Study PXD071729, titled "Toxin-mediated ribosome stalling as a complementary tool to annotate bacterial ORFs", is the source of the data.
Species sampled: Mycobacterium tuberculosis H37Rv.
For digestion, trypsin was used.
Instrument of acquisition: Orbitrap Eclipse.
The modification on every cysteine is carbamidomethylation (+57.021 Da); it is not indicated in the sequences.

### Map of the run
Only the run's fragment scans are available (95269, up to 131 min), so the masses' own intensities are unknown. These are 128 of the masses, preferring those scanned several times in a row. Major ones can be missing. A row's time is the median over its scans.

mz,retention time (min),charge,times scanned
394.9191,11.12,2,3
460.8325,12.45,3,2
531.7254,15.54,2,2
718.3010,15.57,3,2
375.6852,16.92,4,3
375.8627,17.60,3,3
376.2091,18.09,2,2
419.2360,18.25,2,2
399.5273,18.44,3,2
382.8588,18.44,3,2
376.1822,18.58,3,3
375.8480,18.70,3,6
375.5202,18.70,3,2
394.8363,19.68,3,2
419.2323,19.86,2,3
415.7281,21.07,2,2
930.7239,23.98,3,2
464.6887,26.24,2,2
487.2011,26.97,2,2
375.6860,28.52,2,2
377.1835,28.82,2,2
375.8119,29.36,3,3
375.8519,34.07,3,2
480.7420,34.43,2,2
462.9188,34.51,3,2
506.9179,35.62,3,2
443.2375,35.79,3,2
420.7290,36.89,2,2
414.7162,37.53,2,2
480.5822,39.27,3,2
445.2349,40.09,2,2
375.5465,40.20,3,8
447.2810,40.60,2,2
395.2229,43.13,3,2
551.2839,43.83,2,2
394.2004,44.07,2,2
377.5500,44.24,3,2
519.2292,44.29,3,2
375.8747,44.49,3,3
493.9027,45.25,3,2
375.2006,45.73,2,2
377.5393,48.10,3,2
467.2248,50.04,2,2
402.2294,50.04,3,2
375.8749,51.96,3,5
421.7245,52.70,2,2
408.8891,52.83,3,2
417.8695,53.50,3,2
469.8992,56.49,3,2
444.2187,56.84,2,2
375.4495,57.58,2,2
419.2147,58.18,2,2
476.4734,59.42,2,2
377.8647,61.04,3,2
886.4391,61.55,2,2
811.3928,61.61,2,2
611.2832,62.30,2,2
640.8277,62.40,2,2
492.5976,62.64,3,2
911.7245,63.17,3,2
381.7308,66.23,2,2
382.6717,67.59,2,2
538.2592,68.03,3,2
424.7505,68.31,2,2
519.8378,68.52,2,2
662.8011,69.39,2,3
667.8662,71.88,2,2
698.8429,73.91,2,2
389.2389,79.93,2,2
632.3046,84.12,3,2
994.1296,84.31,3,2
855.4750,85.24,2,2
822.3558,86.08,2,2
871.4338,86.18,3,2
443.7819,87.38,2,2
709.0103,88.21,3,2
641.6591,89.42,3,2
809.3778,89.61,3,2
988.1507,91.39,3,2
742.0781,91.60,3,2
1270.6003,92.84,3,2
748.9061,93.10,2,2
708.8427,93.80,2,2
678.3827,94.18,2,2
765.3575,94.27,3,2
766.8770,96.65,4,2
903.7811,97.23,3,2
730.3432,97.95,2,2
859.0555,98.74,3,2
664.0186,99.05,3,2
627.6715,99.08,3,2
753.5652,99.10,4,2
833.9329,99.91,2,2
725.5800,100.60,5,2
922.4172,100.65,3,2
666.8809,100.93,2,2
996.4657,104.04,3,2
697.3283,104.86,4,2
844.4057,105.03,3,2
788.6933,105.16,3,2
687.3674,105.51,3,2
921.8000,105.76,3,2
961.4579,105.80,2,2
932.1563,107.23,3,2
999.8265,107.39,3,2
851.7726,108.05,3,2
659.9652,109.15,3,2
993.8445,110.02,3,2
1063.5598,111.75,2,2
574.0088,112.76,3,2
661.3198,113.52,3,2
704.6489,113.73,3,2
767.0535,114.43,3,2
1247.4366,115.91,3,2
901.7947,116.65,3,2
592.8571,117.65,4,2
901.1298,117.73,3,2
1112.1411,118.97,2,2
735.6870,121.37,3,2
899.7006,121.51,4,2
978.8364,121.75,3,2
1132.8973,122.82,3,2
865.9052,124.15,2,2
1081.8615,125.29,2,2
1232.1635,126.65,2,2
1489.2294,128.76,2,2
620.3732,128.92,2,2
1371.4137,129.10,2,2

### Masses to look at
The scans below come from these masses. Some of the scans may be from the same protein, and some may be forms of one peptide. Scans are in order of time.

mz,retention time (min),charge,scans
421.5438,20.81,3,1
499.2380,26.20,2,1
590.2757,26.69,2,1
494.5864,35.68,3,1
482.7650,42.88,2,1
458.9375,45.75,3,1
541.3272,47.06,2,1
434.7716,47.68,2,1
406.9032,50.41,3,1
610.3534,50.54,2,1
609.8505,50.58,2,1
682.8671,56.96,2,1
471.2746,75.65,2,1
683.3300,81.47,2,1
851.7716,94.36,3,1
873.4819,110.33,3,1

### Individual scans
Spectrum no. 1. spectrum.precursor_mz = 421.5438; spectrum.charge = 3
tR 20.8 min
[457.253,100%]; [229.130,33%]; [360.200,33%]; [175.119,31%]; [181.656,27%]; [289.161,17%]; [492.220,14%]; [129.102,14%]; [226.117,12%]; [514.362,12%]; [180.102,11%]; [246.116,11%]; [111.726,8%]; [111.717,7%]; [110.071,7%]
Best hit: M[Oxidation]KDTVSQPAGGR
Posterior probability: 0.90
Fragment matches:
ion	m/z
y1	175.119
y3	289.161
y4	360.200
y5	457.253
y5 2+	229.130
QP internal	226.117

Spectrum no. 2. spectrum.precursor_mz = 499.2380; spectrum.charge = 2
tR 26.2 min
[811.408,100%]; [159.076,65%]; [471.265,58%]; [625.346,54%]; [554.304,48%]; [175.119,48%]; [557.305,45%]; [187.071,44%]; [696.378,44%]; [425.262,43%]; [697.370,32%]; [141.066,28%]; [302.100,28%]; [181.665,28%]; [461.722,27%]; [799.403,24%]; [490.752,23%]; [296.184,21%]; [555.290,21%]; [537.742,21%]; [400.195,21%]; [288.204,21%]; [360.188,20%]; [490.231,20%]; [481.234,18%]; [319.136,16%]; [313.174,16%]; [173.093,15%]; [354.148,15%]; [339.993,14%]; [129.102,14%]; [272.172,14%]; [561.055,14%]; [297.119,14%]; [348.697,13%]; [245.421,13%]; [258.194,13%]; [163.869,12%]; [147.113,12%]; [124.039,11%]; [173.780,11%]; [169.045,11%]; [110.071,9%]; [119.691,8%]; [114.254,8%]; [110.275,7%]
Best hit: GEDAAEHLR
Posterior probability: 0.99
Fragment matches:
ion	m/z
y1	175.119
y2	288.204
y3	425.262
y4	554.304
y5	625.346
y5 2+	313.174
y6	696.378
y6 2+	348.697
y7	811.408
b2	187.071
b3	302.100
y8-H2O 2+	461.722
a2	159.076
p-H2O 2+	490.231
imm(H)	110.071

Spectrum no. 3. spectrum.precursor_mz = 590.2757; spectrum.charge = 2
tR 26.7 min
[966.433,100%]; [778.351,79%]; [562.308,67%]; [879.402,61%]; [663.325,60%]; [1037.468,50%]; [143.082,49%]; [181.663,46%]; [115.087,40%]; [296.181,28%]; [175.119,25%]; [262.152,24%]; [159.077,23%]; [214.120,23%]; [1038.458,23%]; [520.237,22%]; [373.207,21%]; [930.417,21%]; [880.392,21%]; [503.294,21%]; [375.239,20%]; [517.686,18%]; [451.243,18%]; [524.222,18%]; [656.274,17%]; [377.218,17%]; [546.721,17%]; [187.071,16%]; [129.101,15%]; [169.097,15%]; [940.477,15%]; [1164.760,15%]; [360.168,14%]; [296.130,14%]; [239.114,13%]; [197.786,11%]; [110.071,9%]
Best hit: AAASTDCQISR
Posterior probability: 0.99
Fragment matches:
ion	m/z
y1	175.119
y2	262.152
y3	375.239
y4	503.294
y5	663.325
y6	778.351
y7	879.402
y8	966.433
y9	1037.468
b2	143.082
b3	214.120
a2	115.087
AS internal	159.077

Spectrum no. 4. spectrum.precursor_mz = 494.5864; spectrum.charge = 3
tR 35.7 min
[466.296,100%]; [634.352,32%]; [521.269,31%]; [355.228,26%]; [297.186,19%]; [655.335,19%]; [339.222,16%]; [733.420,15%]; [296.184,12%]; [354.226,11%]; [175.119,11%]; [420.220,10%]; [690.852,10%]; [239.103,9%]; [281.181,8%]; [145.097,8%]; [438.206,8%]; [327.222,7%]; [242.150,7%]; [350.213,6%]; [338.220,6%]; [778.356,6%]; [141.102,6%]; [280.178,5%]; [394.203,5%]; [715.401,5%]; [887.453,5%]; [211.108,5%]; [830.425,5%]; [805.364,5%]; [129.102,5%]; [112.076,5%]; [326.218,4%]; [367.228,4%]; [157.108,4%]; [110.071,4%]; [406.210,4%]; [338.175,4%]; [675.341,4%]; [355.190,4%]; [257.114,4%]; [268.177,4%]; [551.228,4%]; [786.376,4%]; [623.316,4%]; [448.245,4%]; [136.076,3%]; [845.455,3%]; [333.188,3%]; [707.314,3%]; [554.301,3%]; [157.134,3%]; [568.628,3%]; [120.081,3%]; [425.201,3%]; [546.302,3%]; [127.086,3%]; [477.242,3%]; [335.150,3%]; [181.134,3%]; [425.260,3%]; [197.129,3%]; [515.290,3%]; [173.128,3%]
Against scan 2, this peptide measures about 484.28 Da heavier. The peaks in common include that scan's y1, y3 and y4. Moved by the same mass: scan 2's b3 to 786.376 (b8 here).
Best hit: TAGVRGEDAAEHLR
Posterior probability: 0.90
Fragment matches:
ion	m/z
y1	175.119
y3	425.260
y4	554.301
y7 2+	406.210
y12 2+	655.335
y13 2+	690.852
b8	786.376
y1-H2O	157.108
a2	145.097
imm(H)	110.071

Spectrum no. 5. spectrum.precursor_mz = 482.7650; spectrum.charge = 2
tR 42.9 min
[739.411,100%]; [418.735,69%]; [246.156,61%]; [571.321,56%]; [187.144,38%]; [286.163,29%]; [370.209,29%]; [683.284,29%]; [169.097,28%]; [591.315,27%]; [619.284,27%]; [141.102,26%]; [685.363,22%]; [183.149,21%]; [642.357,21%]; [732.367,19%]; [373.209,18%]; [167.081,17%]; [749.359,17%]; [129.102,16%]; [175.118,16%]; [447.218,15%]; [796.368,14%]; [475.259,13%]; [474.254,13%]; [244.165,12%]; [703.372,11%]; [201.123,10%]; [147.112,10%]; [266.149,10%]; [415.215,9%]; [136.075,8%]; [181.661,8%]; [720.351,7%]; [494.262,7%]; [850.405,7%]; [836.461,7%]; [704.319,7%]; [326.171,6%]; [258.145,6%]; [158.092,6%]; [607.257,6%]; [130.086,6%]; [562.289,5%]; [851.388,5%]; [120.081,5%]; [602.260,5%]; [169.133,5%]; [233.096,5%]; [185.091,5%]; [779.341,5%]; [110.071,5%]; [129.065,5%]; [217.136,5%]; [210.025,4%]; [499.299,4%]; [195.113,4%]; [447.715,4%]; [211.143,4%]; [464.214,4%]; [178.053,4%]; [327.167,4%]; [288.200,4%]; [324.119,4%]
Best hit: GAPPAPLDAR
Posterior probability: 0.99
Fragment matches:
ion	m/z
y1	175.118
y2	246.156
y5	571.321
y5 2+	286.163
y6	642.357
y7	739.411
y7 2+	370.209
y8	836.461
y8 2+	418.735
b2	129.065
y1-NH3	158.092
p-NH3 2+	474.254
AP-CO internal	141.102
AP internal	169.097
PL-CO internal	183.149
PP internal	195.113
PL internal	211.143
APP internal	266.149
PLD internal	326.171
PAPLD internal	494.262
PPAPLD internal	591.315

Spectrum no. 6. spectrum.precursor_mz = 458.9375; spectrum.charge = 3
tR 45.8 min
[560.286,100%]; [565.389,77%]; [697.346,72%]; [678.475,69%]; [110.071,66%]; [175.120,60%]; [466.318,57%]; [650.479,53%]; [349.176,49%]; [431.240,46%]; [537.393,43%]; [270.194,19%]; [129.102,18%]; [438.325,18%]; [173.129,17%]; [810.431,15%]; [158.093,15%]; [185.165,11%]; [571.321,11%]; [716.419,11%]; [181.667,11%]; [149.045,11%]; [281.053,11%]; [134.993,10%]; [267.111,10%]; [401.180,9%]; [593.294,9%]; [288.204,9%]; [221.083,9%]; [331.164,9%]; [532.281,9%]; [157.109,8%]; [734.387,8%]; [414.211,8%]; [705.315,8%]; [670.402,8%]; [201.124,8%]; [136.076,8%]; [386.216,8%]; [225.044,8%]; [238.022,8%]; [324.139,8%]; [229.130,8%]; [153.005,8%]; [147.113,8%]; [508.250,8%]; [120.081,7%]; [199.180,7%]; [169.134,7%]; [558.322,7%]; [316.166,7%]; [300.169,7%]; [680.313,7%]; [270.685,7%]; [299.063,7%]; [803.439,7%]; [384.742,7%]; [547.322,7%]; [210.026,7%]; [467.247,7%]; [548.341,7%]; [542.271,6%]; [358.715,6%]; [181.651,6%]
Best hit: RIPVVIHEANAR
Posterior probability: 0.99
Fragment matches:
ion	m/z
y1	175.120
y4	431.240
y5	560.286
y6	697.346
y6 2+	349.176
y7	810.431
b2	270.194
b4	466.318
b5	565.389
b6	678.475
y1-H2O	157.109
y1-NH3	158.093
y2-NH3	229.130
y4-NH3	414.211
y5-H2O	542.271
y6-NH3	680.313
a4	438.325
a5	537.393
a6	650.479
HE internal	267.111
imm(H)	110.071

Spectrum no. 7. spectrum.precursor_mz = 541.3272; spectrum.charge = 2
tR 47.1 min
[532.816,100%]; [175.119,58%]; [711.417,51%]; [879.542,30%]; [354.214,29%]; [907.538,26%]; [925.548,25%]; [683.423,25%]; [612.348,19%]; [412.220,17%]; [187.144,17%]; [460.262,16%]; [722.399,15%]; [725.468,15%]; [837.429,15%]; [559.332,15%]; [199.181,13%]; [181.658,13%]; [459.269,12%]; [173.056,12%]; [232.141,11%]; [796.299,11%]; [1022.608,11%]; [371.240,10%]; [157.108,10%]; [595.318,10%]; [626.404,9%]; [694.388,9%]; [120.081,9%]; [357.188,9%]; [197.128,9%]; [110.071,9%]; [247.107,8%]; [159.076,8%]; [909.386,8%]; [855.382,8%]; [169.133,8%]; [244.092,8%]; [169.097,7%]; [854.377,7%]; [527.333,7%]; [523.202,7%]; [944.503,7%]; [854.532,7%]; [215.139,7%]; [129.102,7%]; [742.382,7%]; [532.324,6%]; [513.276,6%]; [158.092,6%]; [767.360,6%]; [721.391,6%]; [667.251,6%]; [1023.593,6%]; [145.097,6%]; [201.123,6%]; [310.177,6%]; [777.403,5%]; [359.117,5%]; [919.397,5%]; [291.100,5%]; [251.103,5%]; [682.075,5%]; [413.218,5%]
Best hit: RAEVVGVPVR
Posterior probability: 0.99
Fragment matches:
ion	m/z
y1	175.119
y3	371.240
y5	527.333
y6	626.404
y7	725.468
y9	925.548
b3	357.188
b6	612.348
b7	711.417
b9	907.538
y1-H2O	157.108
y1-NH3	158.092
y3-NH3	354.214
b6-NH3	595.318
b7-NH3	694.388
a7	683.423
a9	879.542
p-H2O 2+	532.324
p-NH3 2+	532.816
VP-CO internal	169.133
VP internal	197.128

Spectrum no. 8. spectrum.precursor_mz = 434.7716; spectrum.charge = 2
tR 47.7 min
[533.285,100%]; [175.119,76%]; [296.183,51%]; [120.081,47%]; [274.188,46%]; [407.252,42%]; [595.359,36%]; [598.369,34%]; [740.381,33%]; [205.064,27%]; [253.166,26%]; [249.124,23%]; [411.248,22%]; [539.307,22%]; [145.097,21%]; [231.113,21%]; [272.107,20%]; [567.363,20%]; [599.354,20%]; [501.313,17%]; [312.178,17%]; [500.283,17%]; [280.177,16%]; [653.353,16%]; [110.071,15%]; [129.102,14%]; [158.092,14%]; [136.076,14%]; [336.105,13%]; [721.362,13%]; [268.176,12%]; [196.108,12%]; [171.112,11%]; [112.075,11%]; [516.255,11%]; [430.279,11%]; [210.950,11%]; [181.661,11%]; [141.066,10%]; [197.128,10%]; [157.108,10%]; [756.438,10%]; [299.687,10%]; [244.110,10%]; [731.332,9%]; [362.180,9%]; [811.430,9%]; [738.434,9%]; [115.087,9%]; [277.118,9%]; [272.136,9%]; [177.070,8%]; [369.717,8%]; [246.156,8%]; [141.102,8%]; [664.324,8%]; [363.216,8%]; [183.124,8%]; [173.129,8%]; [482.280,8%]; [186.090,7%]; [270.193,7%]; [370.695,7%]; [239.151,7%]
Best hit: IRVPEVR
Posterior probability: 0.55
Fragment matches:
ion	m/z
y1	175.119
y2	274.188
y4	500.283
y5	599.354
b2	270.193
b5	595.359
y1-H2O	157.108
y1-NH3	158.092
y6-NH3	738.434
y6-NH3 2+	369.717
b2-NH3	253.166
a5	567.363
Likely also present: EFLTASNGAVHR/3 at m/z 434.56, with b2 277.118, y2 312.178, y3 411.248, y5 539.307, y6 653.353, y7 740.381

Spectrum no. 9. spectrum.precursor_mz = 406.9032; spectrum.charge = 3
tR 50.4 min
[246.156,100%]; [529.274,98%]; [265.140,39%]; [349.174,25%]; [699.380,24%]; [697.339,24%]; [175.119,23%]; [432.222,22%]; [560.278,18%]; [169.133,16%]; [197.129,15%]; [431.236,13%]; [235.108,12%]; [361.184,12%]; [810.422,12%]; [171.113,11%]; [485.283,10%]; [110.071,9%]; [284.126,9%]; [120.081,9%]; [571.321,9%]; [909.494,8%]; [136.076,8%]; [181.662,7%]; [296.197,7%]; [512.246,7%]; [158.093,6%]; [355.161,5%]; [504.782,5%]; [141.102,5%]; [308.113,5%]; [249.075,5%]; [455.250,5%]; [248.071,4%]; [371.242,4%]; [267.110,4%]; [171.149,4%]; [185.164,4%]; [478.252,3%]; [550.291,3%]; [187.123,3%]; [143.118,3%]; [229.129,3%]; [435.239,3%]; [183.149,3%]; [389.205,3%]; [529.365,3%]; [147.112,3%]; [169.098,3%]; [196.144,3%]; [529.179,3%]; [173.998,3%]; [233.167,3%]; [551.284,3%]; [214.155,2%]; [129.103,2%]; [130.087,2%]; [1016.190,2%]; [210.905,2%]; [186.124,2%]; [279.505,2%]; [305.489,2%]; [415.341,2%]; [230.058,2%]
Relative to scan 6, the neutral mass is about 156.10 Da lighter. Shared peaks include scan 6's y1, y4, y5, y6, y6 2+ and y7.
Best hit: IPVVIHEANAR
Posterior probability: 0.99
Fragment matches:
ion	m/z
y1	175.119
y2	246.156
y4	431.236
y5	560.278
y6	697.339
y6 2+	349.174
y7	810.422
y8	909.494
y8 2+	455.250
y9 2+	504.782
y1-NH3	158.093
y2-NH3	229.129
a2	183.149
PVV internal	296.197
imm(H)	110.071
Likely also present: LGLPADAR/2 at m/z 406.73, with b2 171.113, y3 361.184, y4 432.222, y5 529.274, y7 699.380

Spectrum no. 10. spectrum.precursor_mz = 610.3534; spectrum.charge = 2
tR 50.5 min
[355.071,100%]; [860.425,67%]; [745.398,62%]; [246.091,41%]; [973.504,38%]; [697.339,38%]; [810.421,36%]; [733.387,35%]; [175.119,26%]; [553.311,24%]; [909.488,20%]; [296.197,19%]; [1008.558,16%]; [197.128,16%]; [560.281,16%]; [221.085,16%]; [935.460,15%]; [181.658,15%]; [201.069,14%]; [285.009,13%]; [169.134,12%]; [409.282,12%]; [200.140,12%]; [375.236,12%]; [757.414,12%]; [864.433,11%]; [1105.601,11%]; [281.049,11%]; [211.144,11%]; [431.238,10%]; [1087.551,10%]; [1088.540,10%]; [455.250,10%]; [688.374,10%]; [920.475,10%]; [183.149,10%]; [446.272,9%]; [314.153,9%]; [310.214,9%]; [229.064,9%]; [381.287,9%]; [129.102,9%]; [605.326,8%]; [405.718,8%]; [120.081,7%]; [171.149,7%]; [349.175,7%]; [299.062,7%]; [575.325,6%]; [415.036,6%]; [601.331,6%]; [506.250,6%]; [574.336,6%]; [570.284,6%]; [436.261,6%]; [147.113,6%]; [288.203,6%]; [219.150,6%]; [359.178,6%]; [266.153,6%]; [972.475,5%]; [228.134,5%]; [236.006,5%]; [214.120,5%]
Best hit: IPVVIHEANAR with an M+1 precursor
Posterior probability: 0.99
Fragment matches:
ion	m/z
y1	175.119
y4	431.238
y5	560.281
y6	697.339
y6 2+	349.175
y7	810.421
y7 2+	405.718
y8	909.488
y8 2+	455.250
y9	1008.558
y10	1105.601
y10 2+	553.311
b2	211.144
b3	310.214
b4	409.282
a2	183.149
a4	381.287
p-NH3 2+	601.331
PVV internal	296.197

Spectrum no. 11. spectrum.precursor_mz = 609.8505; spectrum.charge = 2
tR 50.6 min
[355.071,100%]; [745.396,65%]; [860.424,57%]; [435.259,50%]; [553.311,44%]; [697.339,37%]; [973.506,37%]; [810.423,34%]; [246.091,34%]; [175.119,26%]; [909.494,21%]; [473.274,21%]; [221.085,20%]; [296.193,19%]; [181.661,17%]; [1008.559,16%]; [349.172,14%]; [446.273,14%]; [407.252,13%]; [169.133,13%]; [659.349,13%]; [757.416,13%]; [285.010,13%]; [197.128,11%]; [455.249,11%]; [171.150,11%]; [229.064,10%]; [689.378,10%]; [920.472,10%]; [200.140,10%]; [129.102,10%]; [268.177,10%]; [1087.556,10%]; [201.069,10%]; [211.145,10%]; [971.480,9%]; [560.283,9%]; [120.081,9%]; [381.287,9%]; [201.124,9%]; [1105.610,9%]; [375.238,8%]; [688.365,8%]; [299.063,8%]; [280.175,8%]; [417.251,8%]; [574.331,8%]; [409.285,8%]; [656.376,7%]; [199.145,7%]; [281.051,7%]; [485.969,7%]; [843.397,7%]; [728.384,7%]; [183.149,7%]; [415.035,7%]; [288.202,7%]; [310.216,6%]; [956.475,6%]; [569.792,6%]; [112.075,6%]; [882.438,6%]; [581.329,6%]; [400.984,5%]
The same neutral mass as scan 9, in a different charge state and at about the same time. The peaks in common include scan 9's y1, y5, y6, y6 2+, y7, y8 and y8 2+.
Best hit: IPVVIHEANAR
Posterior probability: 0.99
Fragment matches:
ion	m/z
y1	175.119
y5	560.283
y6	697.339
y6 2+	349.172
y7	810.423
y8	909.494
y8 2+	455.249
y9	1008.559
y10	1105.610
y10 2+	553.311
b2	211.145
b3	310.216
b4	409.285
a2	183.149
a4	381.287
Likely also present: MNLDGNQASIR/2 at m/z 609.80, with b2 246.091, y2 288.202, y3 375.238, y4 446.273, y5 574.331, y7 745.396, y8 860.424, y9 973.506, y10 1087.556

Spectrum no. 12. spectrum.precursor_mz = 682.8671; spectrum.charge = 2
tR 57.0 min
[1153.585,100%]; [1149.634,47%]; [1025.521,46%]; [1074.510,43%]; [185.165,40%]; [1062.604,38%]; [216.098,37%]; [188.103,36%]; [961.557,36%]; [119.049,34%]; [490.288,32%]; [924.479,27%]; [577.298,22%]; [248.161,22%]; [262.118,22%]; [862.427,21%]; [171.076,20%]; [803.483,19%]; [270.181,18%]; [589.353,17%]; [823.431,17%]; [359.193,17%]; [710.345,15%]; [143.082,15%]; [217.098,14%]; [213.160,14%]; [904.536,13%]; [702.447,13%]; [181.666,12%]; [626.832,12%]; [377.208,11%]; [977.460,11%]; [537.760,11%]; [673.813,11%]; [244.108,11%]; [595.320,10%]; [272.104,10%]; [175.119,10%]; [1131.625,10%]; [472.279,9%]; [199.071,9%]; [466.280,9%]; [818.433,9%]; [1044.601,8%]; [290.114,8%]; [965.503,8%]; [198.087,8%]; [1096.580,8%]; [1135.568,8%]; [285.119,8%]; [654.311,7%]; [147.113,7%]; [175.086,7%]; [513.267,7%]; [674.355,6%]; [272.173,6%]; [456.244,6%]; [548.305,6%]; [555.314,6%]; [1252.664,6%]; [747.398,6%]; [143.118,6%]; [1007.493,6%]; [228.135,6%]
Best hit: NTSTGTTLVIETK
Posterior probability: 0.99
Fragment matches:
ion	m/z
y1	147.113
y2	248.161
y3	377.208
y4	490.288
y5	589.353
y6	702.447
y7	803.483
y8	904.536
y9	961.557
y10	1062.604
y11	1149.634
b2	216.098
y3-H2O	359.193
y4-H2O	472.279
y10-H2O	1044.601
y11-H2O	1131.625
b2-H2O	198.087
b2-NH3	199.071
b3-H2O	285.119
a2	188.103
p-NH3 2+	674.355
Likely also present: LVGATTLDEYRK/2 at m/z 683.37, with b2 213.160, b3 270.181, y3 466.280, y4 595.320, y5 710.345, y6 823.431, y7 924.479, y8 1025.521, y10 1153.585

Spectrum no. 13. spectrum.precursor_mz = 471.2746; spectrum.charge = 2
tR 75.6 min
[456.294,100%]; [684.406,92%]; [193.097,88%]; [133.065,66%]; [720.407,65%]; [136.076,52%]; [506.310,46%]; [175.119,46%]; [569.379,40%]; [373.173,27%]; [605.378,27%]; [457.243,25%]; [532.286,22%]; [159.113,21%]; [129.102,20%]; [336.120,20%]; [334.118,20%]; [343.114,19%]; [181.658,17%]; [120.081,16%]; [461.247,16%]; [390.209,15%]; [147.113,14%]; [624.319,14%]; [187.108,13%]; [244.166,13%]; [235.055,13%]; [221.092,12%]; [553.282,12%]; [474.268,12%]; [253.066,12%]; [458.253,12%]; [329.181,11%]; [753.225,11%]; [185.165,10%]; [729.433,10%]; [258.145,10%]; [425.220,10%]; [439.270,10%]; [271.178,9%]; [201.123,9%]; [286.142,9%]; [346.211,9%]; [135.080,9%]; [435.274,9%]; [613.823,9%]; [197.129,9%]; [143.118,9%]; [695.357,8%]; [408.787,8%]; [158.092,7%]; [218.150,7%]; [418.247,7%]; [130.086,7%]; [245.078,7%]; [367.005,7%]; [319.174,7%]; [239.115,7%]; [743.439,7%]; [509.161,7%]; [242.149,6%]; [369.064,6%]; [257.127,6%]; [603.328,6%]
Best hit: SGIDIPLAR
Posterior probability: 0.99
Fragment matches:
ion	m/z
y1	175.119
y4	456.294
y5	569.379
y6	684.406
b3	258.145
b4	373.173
y1-NH3	158.092
y4-NH3	439.270
GID internal	286.142
Likely also present: GYDVAFIR/2 at m/z 470.75, with b2 221.092, b3 336.120, y3 435.274, y4 506.310, y5 605.378, y6 720.407

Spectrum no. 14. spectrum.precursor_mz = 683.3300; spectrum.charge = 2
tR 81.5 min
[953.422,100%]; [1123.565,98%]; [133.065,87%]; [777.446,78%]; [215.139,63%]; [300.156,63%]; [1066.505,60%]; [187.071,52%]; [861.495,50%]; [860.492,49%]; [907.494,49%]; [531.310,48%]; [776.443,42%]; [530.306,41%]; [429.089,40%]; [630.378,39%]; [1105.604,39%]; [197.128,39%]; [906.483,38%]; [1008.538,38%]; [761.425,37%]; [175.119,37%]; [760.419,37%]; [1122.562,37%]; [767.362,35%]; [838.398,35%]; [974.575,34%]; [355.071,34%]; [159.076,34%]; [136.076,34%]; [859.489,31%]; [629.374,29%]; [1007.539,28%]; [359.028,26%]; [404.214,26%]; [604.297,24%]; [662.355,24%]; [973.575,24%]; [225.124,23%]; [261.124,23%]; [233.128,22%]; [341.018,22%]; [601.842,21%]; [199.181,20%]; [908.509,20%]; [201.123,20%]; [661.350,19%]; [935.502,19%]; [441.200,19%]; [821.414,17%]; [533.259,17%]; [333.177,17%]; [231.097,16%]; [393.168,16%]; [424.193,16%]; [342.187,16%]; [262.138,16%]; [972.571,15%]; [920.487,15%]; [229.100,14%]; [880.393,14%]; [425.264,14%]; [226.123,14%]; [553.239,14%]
Best hit: DALLDAYAEAADK
Posterior probability: 0.99
Fragment matches:
ion	m/z
y2	262.138
y3	333.177
y4	404.214
y5	533.259
y6	604.297
y7	767.362
y8	838.398
y9	953.422
y10	1066.505
b2	187.071
b3	300.156
a2	159.076
imm(Y)	136.076
Likely also present: YPMIVVAQTVDK/2 at m/z 682.37, with b2 261.124, y6 661.350, y7 760.419, y8 859.489, y9 972.571

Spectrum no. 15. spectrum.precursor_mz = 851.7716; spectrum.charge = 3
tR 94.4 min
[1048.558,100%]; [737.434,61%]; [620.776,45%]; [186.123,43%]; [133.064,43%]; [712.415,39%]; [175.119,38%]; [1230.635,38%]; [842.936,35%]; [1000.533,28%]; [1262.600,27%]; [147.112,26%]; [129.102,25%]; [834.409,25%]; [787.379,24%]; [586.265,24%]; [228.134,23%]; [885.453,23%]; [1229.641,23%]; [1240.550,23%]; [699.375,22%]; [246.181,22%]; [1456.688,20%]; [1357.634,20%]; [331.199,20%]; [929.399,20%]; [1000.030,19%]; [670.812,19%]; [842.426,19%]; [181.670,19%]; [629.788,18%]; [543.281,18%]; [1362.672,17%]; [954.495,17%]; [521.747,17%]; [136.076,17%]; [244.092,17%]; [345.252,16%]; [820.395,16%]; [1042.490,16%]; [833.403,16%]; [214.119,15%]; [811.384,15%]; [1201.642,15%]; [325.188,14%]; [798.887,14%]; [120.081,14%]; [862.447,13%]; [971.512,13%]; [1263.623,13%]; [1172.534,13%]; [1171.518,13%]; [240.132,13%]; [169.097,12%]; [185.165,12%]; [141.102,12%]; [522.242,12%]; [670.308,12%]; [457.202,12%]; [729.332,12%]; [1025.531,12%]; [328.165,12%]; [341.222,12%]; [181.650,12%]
Best hit: not identified

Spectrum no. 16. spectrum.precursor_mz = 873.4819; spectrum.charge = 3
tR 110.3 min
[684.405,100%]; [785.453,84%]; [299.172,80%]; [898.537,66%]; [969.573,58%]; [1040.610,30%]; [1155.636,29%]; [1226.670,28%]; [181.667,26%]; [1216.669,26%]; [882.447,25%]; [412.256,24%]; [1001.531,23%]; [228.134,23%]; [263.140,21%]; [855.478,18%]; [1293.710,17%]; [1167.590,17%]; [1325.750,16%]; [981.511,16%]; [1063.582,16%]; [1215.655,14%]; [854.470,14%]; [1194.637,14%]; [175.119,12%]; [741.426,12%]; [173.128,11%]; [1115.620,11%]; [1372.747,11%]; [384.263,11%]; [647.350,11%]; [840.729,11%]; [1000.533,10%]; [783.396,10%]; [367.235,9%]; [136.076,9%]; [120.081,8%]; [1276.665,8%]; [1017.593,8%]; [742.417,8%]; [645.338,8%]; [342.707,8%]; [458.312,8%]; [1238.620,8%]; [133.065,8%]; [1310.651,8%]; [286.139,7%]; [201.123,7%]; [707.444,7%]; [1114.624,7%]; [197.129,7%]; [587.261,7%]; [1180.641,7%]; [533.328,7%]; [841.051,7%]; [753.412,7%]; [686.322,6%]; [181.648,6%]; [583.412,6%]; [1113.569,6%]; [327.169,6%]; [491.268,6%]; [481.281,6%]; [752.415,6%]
Best hit: LNALPVVNAGGGMVVADAALTPELVAR
Posterior probability: 0.99
Fragment matches:
ion	m/z
y1	175.119
y4	458.312
y6	684.405
y6 2+	342.707
y7	785.453
y8	898.537
y9	969.573
y10	1040.610
y11	1155.636
y12	1226.670
y13	1325.750
b2	228.134
b3	299.172
b4	412.256
b7	707.444
b12	1063.582
b13	1194.637
b14	1293.710
b14-NH3	1276.665
a4	384.263
PV internal	197.129
VAD internal	286.139
PVVNA internal	481.281

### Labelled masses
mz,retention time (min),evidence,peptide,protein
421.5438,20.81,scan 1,M[Oxidation]KDTVSQPAGGR,murG
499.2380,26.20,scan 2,GEDAAEHLR,Uncharacterized protein (P96353)
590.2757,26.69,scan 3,AAASTDCQISR,fadD34
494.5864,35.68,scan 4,TAGVRGEDAAEHLR,Uncharacterized protein (P96353)
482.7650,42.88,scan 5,GAPPAPLDAR,Uncharacterized protein (P96353)
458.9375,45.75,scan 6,RIPVVIHEANAR,murG
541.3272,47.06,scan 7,RAEVVGVPVR,murG
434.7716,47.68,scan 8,IRVPEVR (uncertain),-
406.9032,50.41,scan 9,IPVVIHEANAR,murG
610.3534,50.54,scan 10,IPVVIHEANAR with an M+1 precursor,murG
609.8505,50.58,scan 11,IPVVIHEANAR,murG
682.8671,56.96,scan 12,NTSTGTTLVIETK,Uncharacterized protein (P96353)
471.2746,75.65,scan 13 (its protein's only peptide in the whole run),SGIDIPLAR,Probable conserved transmembrane protein (P96883) (rests on one peptide)
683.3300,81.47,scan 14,DALLDAYAEAADK,Uncharacterized protein (P96353)
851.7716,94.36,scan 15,no label,-
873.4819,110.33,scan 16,LNALPVVNAGGGMVVADAALTPELVAR,murG

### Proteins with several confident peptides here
- Scans 1, 6, 7, 9, 10, 11 and 16: 5 peptides of UDP-N-acetylglucosamine--N-acetylmuramyl-(pentapeptide) pyrophosphoryl-undecaprenol N-acetylglucosamine transferase (murG, P9WJK9). These scans cover residues 1-12, 158-169, 195-204 and 336-362 of its 410 residues.
- Scans 2, 4, 5, 12 and 14: 5 peptides of Uncharacterized protein (Rv1048c, P96353). These scans cover residues 132-154, 222-234 and 353-366 of its 371 residues.